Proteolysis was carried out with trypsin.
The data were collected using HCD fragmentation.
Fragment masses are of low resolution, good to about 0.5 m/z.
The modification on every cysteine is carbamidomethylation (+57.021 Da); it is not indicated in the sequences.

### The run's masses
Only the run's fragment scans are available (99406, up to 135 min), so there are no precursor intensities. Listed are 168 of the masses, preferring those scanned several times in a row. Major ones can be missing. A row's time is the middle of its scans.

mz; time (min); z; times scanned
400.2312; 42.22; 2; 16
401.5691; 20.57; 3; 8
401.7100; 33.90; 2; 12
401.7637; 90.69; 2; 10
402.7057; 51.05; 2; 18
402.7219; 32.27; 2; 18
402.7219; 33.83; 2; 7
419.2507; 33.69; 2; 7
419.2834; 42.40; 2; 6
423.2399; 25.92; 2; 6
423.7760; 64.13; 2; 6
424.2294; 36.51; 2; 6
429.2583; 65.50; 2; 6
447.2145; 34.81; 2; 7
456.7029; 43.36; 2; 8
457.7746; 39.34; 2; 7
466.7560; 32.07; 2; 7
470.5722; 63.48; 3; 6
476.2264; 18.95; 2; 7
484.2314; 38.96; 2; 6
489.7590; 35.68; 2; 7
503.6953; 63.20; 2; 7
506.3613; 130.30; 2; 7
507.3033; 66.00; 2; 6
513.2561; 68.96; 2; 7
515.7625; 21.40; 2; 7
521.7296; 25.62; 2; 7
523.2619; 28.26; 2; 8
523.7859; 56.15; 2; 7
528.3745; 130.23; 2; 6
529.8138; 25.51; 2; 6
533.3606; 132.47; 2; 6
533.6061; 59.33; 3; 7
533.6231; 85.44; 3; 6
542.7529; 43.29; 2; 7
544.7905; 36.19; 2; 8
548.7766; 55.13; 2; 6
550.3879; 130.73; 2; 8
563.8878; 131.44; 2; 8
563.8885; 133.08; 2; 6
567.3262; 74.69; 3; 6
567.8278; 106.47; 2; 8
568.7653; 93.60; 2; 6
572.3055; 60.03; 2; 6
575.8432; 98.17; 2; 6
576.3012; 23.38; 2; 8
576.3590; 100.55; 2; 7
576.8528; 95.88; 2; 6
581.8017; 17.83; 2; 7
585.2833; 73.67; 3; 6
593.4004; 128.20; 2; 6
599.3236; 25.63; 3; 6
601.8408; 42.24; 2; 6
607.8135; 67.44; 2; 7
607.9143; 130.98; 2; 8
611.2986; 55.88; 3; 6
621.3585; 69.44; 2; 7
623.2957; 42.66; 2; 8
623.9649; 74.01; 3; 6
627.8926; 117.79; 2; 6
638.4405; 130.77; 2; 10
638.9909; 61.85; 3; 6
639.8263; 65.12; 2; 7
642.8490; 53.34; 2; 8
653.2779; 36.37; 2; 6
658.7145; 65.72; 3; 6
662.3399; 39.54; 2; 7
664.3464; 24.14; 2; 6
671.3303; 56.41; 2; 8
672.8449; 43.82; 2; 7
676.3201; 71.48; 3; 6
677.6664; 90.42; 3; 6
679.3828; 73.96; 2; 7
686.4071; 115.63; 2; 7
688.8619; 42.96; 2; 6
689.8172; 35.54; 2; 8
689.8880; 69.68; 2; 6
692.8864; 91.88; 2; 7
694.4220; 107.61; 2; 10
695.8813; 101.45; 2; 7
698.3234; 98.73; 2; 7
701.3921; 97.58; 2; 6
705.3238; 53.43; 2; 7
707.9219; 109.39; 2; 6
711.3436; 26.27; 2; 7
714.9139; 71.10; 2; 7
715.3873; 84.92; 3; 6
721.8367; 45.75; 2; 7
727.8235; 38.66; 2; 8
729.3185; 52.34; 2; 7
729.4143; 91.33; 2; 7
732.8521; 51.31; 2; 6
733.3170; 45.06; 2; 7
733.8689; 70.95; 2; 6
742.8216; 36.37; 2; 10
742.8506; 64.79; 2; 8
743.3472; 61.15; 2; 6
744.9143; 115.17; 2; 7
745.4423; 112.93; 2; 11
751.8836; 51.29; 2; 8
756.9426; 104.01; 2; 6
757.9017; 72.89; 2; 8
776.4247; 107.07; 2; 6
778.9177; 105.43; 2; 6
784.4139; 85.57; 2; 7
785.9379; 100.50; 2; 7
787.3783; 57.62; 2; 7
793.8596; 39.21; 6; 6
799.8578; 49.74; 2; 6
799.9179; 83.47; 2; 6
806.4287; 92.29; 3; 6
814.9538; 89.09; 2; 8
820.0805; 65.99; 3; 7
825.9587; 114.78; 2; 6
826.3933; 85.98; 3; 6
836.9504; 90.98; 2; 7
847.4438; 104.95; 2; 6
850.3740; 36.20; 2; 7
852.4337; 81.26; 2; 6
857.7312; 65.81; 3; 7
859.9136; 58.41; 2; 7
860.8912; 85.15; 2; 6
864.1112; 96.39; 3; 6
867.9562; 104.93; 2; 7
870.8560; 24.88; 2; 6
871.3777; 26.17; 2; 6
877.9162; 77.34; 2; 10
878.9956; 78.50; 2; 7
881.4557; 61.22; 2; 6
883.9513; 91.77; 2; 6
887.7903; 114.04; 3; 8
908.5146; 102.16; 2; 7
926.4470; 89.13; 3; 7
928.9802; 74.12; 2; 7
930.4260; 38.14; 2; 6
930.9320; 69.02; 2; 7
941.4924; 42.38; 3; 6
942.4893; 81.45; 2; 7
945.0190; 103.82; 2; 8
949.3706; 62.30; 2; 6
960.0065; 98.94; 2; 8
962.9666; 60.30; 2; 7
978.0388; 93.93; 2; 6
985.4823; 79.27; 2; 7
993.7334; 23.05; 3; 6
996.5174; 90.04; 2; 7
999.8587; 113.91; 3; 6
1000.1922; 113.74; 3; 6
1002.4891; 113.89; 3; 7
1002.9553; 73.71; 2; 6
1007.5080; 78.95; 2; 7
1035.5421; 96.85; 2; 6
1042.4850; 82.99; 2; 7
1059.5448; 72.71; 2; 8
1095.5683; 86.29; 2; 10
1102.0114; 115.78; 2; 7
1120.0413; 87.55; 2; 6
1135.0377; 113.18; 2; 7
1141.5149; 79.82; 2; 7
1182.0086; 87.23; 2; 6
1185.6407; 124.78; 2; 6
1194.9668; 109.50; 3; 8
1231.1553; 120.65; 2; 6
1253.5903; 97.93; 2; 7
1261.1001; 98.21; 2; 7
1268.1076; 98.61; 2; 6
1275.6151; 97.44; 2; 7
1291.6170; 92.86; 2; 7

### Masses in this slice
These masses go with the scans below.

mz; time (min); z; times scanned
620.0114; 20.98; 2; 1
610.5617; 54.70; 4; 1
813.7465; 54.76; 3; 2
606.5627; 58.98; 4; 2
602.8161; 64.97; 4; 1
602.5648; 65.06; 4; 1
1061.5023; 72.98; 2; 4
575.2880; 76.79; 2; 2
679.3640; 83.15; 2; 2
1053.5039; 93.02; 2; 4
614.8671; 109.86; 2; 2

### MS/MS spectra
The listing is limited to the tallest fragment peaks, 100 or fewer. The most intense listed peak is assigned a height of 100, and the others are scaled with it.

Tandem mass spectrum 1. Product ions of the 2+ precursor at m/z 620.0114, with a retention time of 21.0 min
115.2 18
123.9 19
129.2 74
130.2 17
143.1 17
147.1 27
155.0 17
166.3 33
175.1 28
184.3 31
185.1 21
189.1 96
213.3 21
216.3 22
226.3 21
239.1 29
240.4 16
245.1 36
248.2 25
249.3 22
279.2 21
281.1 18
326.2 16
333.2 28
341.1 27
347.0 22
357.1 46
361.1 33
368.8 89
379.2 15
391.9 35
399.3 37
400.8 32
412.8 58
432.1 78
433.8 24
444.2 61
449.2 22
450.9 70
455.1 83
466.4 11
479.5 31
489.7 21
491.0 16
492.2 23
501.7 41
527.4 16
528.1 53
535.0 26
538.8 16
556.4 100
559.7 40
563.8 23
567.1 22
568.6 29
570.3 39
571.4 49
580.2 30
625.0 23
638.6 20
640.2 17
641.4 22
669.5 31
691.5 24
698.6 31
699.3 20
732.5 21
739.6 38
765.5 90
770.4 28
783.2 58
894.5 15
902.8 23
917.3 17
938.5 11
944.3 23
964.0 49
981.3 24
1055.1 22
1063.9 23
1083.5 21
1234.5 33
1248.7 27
Top hit: none found

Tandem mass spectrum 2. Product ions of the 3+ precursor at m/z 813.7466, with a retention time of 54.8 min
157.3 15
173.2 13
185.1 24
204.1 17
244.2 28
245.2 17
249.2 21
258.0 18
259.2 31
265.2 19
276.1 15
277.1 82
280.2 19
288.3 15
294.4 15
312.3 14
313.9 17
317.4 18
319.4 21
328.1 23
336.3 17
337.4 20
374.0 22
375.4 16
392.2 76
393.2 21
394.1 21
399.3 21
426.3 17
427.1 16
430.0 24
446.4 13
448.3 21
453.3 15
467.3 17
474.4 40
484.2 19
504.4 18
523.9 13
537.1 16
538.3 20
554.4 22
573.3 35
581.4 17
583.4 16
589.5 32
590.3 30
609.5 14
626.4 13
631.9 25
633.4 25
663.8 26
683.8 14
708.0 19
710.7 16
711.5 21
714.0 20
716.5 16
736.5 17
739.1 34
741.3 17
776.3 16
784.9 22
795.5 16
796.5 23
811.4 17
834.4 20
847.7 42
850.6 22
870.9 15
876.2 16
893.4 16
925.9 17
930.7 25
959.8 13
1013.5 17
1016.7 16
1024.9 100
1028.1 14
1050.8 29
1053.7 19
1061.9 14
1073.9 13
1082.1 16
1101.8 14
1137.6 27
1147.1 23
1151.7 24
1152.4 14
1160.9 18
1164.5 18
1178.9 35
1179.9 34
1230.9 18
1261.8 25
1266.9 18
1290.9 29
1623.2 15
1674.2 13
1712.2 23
Top hit: M[Oxidation]EDPTVKPM[Oxidation]LSPSQGVHVVVEK
Posterior probability: 99%
Fragment annotation:
* 276.1 = y2
* 375.4 = y3
* 474.4 = y4
* 573.3 = y5
* 1178.9 = y11
* 589.5 = y11++
* 633.4 = y12++
* 876.2 = y16++
* 925.9 = y17++
* 1024.9 = y19++
* 1082.1 = y20++
* 277.1 = b2
* 392.2 = b3
* 1261.8 = b11
* 249.2 = a2
* 259.2 = b2-H2O or y2-NH3
* 393.2 = b3 iso1

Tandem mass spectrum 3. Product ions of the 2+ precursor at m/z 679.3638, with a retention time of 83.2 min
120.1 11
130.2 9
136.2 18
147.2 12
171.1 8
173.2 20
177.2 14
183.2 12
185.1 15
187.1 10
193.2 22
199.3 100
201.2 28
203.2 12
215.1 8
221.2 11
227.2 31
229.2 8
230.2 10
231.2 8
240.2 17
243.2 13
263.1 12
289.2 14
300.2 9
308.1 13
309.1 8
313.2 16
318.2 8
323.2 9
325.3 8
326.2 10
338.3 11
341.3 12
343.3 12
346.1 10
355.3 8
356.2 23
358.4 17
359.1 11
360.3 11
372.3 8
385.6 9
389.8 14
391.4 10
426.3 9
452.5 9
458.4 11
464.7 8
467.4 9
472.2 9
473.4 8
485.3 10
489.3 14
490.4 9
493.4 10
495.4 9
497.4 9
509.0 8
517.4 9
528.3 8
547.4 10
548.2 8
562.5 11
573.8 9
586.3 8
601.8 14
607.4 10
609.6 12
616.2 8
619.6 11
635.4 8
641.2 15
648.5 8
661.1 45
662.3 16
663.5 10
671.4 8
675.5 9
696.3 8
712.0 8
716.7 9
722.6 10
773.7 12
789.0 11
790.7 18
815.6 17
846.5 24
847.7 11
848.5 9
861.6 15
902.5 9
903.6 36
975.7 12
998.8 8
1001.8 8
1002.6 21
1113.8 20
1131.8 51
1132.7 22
Top hit: LIEVGNLEDDLK
Posterior probability: 99%
Fragment annotation:
* 147.2 = y1
* 846.5 = y7
* 903.6 = y8
* 452.5 = y8++
* 1002.6 = y9
* 1131.8 = y10
* 227.2 = b2
* 356.2 = b3
* 130.2 = y1-NH3
* 338.3 = b3-H2O
* 199.3 = a2
* 847.7 = y7 iso1
* 1132.7 = y10 iso1

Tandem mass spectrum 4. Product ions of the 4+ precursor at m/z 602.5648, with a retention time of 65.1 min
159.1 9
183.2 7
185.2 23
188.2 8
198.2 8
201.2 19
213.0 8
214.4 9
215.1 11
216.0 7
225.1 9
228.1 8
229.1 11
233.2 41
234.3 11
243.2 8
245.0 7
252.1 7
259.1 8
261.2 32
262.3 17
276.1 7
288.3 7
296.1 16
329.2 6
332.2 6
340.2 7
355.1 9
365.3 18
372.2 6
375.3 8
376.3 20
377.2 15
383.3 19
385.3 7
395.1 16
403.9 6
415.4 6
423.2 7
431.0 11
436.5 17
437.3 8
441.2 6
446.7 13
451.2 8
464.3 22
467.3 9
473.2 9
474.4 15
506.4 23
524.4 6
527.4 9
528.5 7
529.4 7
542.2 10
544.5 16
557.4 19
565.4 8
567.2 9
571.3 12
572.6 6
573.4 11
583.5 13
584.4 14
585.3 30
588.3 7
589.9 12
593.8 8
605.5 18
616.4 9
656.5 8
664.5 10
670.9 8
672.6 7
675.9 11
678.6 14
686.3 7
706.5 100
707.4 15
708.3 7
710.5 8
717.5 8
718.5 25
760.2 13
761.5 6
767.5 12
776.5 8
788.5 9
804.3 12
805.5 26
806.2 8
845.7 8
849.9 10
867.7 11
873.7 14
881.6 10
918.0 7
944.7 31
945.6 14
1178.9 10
Against scan 2, the neutral mass is about 31.99 Da lighter. Recurring here: scan 2's y2, y3, y4, y5, y11 and y11++.
Top hit: MEDPTVKPMLSPSQGVHVVVEK
Posterior probability: 99%
Fragment annotation:
* 276.1 = y2
* 375.3 = y3
* 188.2 = y3++
* 474.4 = y4
* 573.4 = y5
* 710.5 = y6
* 1178.9 = y11
* 589.9 = y11++
* 804.3 = y15++
* 261.2 = b2
* 376.3 = b3
* 473.2 = b4
* 243.2 = b2-H2O
* 881.6 = b8-NH3
* 233.2 = a2

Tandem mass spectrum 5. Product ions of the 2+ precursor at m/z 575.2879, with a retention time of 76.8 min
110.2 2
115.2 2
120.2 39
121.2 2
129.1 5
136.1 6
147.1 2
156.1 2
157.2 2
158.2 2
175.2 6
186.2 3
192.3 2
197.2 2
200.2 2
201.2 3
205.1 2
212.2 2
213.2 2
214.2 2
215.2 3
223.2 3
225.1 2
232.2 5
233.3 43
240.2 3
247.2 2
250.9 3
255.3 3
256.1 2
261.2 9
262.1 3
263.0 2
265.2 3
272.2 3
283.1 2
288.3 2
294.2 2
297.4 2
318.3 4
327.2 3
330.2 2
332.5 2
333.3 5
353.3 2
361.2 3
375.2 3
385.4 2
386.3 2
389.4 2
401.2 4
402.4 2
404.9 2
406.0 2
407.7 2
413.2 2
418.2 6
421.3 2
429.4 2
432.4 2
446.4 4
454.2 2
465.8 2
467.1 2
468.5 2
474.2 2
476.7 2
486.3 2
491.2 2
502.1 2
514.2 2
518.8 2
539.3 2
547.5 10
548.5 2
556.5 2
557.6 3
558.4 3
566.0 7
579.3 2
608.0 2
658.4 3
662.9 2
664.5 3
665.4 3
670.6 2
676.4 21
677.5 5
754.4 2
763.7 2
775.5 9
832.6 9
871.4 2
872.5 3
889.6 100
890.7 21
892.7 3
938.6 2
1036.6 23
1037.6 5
Top hit: LFGGVEEWGR
Posterior probability: 99%
Fragment annotation:
* 175.2 = y1
* 232.2 = y2
* 418.2 = y3
* 547.5 = y4
* 676.4 = y5
* 775.5 = y6
* 832.6 = y7
* 889.6 = y8
* 1036.6 = y9
* 261.2 = b2
* 318.3 = b3
* 375.2 = b4
* 658.4 = y5-H2O
* 872.5 = y8-NH3
* 233.3 = a2
* 120.2 = immonium F
* 548.5 = y4 iso1
* 677.5 = y5 iso1
* 890.7 = y8 iso1
* 1037.6 = y9 iso1

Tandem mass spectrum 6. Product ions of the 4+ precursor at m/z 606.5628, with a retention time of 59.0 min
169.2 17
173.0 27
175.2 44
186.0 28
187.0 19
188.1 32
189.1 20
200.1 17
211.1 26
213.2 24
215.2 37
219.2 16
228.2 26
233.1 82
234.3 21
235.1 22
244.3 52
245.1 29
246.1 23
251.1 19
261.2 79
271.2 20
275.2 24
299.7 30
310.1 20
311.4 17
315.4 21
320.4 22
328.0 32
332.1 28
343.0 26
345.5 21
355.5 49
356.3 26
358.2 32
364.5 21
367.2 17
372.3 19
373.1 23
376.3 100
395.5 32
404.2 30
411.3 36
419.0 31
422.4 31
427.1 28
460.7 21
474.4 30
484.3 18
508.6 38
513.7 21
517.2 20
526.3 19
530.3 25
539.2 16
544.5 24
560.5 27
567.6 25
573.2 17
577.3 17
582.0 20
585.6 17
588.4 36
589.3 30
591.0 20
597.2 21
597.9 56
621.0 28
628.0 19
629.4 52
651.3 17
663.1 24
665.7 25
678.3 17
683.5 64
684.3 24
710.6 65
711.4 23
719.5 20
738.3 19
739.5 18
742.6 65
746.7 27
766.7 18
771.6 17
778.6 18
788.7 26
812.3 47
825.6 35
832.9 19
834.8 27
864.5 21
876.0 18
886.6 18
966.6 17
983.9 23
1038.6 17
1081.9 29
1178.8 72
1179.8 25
Against scan 2, this peptide measures about 16.00 Da lighter. The peaks in common include scan 2's y4, y11 and y16++. Shifted by that mass: that scan's b2 to 261.2, b3 to 376.3.
Top hit: MEDPTVKPM[Oxidation]LSPSQGVHVVVEK
Posterior probability: 98%
Fragment annotation:
* 474.4 = y4
* 710.6 = y6
* 1081.9 = y10
* 1178.8 = y11
* 812.3 = y15++
* 876.0 = y16++
* 683.5 = y19+++
* 261.2 = b2
* 376.3 = b3
* 233.1 = a2
* 1179.8 = y11 iso1

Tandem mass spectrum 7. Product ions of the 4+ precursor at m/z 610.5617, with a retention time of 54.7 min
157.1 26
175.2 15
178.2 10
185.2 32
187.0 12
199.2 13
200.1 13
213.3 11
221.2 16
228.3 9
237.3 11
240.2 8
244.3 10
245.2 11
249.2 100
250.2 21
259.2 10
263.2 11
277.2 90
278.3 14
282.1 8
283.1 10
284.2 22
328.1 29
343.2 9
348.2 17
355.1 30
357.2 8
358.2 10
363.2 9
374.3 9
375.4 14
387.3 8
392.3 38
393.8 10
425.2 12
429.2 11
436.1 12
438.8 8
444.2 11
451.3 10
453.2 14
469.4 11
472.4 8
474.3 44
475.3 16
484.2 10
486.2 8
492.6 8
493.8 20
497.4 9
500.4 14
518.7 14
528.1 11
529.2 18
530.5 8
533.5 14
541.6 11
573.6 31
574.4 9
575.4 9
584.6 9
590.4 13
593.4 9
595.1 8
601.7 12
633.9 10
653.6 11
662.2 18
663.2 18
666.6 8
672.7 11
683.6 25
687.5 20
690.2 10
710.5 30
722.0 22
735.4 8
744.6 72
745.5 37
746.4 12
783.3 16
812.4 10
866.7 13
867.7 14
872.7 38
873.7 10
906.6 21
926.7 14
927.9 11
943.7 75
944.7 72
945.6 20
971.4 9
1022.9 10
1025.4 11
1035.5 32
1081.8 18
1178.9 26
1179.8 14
Same neutral mass as scan 2, in a different charge state and at about the same time. Shared peaks include that scan's b2, b3, y3, y4, y5 and y11.
Top hit: M[Oxidation]EDPTVKPM[Oxidation]LSPSQGVHVVVEK
Posterior probability: 99%
Fragment annotation:
* 375.4 = y3
* 474.3 = y4
* 573.6 = y5
* 710.5 = y6
* 866.7 = y8
* 1081.8 = y10
* 1178.9 = y11
* 690.2 = y13++
* 812.4 = y15++
* 277.2 = b2
* 392.3 = b3
* 590.4 = b5
* 472.4 = b4-NH3
* 249.2 = a2
* 259.2 = b2-H2O or y2-NH3
* 475.3 = y4 iso1
* 574.4 = y5 iso1
* 1179.8 = y11 iso1

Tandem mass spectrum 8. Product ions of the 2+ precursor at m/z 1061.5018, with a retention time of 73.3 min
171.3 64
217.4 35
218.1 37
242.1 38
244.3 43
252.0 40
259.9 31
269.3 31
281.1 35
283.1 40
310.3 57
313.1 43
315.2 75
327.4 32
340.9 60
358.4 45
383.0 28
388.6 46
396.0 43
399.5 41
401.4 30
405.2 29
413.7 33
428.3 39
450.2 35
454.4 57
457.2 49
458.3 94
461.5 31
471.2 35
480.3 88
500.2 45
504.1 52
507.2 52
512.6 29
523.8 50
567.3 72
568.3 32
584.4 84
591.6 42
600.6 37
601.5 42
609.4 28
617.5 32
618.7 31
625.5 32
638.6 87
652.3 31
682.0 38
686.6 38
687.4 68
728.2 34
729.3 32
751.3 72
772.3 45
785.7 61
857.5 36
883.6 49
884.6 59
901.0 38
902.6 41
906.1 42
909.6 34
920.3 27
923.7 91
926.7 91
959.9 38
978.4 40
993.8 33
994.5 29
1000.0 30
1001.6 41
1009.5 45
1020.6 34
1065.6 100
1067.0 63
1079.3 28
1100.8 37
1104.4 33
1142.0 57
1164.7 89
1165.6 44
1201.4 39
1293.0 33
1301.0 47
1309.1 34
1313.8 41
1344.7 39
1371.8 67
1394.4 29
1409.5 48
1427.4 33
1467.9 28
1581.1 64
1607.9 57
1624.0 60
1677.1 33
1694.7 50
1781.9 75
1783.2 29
Top hit: VAGISANDETVGQEIASAM[Oxidation]DK
Posterior probability: 99%
Fragment annotation:
* 480.3 = y4
* 567.3 = y5
* 638.6 = y6
* 1065.6 = y10
* 1164.7 = y11
* 1624.0 = y15
* 1781.9 = y17
* 171.3 = b2
* 428.3 = b5
* 857.5 = b9
* 1371.8 = b14
* 1467.9 = b15-NH3
* 568.3 = y5 iso1
* 1165.6 = y11 iso1

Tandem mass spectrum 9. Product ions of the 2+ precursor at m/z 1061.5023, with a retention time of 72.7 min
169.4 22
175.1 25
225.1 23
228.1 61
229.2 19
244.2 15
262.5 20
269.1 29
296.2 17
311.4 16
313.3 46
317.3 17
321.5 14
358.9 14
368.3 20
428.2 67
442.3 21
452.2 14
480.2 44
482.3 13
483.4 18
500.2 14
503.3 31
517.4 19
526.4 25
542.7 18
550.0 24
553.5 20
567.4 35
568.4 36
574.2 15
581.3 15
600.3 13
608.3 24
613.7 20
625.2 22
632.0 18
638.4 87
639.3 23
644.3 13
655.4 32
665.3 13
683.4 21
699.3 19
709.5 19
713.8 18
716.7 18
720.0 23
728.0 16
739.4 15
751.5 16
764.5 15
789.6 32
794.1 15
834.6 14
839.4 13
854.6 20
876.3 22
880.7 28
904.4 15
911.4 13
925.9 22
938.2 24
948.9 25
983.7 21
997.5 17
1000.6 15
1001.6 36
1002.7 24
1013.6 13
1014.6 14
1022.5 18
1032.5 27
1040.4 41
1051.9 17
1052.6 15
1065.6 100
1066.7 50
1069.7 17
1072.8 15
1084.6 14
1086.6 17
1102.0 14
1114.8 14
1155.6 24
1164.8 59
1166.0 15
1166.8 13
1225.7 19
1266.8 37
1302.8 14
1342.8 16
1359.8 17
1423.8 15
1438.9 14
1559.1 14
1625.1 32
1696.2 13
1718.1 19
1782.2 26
Same precursor as scan 8. Recurring here: that scan's b5, y4, y5, y6, y10 and y11.
Top hit: VAGISANDETVGQEIASAM[Oxidation]DK
Posterior probability: 99%
Fragment annotation:
* 262.5 = y2
* 480.2 = y4
* 567.4 = y5
* 638.4 = y6
* 751.5 = y7
* 880.7 = y8
* 1065.6 = y10
* 1164.8 = y11
* 228.1 = b3
* 428.2 = b5
* 613.7 = b7
* 1114.8 = b12
* 1225.7 = b13-NH3
* 1625.1 = b17-H2O
* 313.3 = a4
* 639.3 = y6 iso1
* 1066.7 = y10 iso1

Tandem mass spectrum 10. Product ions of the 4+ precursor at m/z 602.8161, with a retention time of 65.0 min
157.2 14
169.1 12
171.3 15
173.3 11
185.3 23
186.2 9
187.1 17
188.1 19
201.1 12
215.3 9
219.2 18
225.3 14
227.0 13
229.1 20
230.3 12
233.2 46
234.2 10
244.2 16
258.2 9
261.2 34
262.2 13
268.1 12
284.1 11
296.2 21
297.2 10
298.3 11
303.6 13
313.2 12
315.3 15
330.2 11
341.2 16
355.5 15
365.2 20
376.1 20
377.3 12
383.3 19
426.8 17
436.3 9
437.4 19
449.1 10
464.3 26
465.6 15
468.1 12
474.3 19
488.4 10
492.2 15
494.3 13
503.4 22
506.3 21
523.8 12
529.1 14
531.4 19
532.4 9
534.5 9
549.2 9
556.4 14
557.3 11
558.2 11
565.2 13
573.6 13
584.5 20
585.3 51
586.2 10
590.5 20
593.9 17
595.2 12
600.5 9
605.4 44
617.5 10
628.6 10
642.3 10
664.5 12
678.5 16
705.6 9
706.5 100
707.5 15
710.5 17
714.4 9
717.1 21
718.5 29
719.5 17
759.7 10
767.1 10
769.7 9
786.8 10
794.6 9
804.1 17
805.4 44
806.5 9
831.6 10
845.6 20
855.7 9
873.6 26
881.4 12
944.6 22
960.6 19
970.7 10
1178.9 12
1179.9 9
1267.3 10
Top hit: MEDPTVKPMLSPSQGVHVVVEK via the M+1 peak
Posterior probability: 50%
Other contenders: another sequence or form (confidence 50%)
Fragment annotation:
* 474.3 = y4
* 710.5 = y6
* 804.1 = y15++
* 261.2 = b2
* 376.1 = b3
* 258.2 = y2-H2O
* 881.4 = b8-NH3
* 233.2 = a2

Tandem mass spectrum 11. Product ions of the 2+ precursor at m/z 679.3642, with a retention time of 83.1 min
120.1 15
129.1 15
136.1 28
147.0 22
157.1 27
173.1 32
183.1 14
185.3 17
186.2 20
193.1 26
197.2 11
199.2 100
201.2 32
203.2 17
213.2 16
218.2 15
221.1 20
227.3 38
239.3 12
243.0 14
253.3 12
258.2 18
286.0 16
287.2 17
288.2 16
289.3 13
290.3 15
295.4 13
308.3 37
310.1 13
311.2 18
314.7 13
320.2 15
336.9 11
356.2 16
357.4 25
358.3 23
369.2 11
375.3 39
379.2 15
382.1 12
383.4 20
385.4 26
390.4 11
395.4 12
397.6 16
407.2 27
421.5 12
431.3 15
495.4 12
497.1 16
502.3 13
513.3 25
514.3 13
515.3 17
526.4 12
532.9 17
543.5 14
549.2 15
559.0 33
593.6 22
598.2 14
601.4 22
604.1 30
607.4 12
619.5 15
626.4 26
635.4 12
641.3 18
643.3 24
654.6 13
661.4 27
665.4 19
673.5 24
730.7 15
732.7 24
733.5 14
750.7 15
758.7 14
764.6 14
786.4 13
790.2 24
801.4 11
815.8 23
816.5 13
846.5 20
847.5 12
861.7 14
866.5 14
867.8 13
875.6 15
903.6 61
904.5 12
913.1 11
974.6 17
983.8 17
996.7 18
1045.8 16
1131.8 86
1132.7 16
Same precursor as scan 3 and at about the same time. Recurring here: that scan's b2, y8 and y10.
Top hit: LIEVGNLEDDLK
Posterior probability: 99%
Fragment annotation:
* 375.3 = y3
* 619.5 = y5
* 903.6 = y8
* 1131.8 = y10
* 227.3 = b2
* 626.4 = b6
* 357.4 = y3-H2O
* 601.4 = y5-H2O
* 199.2 = a2
* 904.5 = y8 iso1
* 1132.7 = y10 iso1

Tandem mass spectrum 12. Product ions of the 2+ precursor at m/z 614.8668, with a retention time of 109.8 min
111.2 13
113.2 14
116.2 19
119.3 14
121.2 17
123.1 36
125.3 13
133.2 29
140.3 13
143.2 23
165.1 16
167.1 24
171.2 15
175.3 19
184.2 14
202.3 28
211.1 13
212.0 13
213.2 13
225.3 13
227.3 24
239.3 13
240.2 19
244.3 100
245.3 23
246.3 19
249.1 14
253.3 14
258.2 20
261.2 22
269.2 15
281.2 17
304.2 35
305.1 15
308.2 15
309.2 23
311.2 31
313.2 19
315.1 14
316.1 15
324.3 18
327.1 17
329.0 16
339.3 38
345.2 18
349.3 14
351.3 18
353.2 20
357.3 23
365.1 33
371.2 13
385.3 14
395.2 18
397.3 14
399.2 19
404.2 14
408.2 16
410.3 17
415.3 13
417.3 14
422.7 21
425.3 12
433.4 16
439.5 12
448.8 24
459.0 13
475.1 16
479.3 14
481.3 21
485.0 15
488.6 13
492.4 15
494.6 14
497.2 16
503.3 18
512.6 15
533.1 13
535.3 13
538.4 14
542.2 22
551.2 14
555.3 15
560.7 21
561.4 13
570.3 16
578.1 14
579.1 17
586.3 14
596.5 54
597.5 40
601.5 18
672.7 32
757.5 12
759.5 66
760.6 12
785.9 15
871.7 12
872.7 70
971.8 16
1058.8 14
Top hit: GLSVLSALAELR
Posterior probability: 99%
Fragment annotation:
* 175.3 = y1
* 417.3 = y3
* 488.6 = y4
* 601.5 = y5
* 672.7 = y6
* 759.5 = y7
* 872.7 = y8
* 971.8 = y9
* 1058.8 = y10
* 171.2 = b2
* 258.2 = b3
* 357.3 = b4
* 240.2 = b3-H2O
* 339.3 = b4-H2O
* 143.2 = a2
* 760.6 = y7 iso1

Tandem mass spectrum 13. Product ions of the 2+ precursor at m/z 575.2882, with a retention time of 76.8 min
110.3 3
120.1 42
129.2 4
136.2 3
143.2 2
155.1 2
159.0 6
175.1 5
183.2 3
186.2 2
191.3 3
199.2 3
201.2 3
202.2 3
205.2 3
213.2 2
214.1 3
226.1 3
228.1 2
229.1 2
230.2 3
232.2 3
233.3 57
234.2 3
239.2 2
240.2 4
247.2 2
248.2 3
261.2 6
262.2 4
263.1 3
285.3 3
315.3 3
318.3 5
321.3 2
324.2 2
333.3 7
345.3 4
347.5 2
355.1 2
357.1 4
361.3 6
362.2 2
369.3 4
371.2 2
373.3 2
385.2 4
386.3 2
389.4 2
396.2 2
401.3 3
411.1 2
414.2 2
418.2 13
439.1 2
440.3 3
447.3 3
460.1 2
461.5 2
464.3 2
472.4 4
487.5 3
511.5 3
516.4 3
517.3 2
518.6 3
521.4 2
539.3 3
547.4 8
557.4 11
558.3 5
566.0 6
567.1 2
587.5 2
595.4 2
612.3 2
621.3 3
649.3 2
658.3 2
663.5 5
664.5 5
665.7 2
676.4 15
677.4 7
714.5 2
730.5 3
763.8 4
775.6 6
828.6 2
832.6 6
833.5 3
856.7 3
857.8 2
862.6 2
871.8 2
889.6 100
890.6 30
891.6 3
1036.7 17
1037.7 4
Same precursor as scan 5 and at about the same time. Recurring here: that scan's y2, y3, y4, y5, y6, y7, y8 and y9.
Top hit: LFGGVEEWGR
Posterior probability: 99%
Fragment annotation:
* 232.2 = y2
* 418.2 = y3
* 547.4 = y4
* 676.4 = y5
* 775.6 = y6
* 832.6 = y7
* 889.6 = y8
* 1036.7 = y9
* 261.2 = b2
* 318.3 = b3
* 658.3 = y5-H2O
* 714.5 = b7-H2O
* 233.3 = a2
* 120.1 = immonium F
* 677.4 = y5 iso1
* 833.5 = y7 iso1
* 890.6 = y8 iso1
* 1037.7 = y9 iso1

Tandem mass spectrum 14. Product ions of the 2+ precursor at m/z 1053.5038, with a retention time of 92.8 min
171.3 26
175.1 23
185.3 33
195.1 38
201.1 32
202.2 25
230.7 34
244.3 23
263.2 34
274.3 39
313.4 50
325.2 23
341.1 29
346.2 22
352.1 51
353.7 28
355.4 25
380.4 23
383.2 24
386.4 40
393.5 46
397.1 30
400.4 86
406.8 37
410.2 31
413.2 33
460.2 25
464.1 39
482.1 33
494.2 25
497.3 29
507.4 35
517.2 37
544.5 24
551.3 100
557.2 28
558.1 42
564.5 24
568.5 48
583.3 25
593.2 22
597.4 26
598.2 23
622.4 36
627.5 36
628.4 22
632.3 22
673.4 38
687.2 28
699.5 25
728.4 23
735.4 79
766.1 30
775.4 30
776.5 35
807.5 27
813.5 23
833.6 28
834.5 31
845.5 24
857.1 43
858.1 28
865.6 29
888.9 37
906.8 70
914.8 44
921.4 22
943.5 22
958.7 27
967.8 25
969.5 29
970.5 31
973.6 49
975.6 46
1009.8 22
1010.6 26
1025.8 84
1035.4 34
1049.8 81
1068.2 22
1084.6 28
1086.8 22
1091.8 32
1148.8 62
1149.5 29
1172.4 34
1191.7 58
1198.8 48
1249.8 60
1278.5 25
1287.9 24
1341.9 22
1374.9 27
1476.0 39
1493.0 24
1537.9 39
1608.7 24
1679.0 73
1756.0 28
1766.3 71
Relative to scan 8, this peptide measures about 16.00 Da lighter. Recurring here: scan 8's b2. Moved by the same mass: that scan's y4 to 464.1, y5 to 551.3, y6 to 622.4, y10 to 1049.8, y11 to 1148.8.
Top hit: VAGISANDETVGQEIASAMDK
Posterior probability: 99%
Fragment annotation:
* 393.5 = y3
* 464.1 = y4
* 551.3 = y5
* 622.4 = y6
* 735.4 = y7
* 1049.8 = y10
* 1148.8 = y11
* 1249.8 = y12
* 1679.0 = y16
* 171.3 = b2
* 728.4 = b8
* 958.7 = b10
* 244.3 = y2-H2O
* 1086.8 = a12

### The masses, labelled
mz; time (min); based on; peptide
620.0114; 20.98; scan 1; not assigned
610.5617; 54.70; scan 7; M[Oxidation]EDPTVKPM[Oxidation]LSPSQGVHVVVEK
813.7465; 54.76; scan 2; M[Oxidation]EDPTVKPM[Oxidation]LSPSQGVHVVVEK
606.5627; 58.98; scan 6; MEDPTVKPM[Oxidation]LSPSQGVHVVVEK
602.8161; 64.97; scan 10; MEDPTVKPMLSPSQGVHVVVEK via the M+1 peak (uncertain)
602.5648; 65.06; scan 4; MEDPTVKPMLSPSQGVHVVVEK
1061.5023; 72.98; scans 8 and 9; VAGISANDETVGQEIASAM[Oxidation]DK
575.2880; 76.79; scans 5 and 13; LFGGVEEWGR
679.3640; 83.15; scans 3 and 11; LIEVGNLEDDLK
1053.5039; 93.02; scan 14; VAGISANDETVGQEIASAMDK
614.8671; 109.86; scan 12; GLSVLSALAELR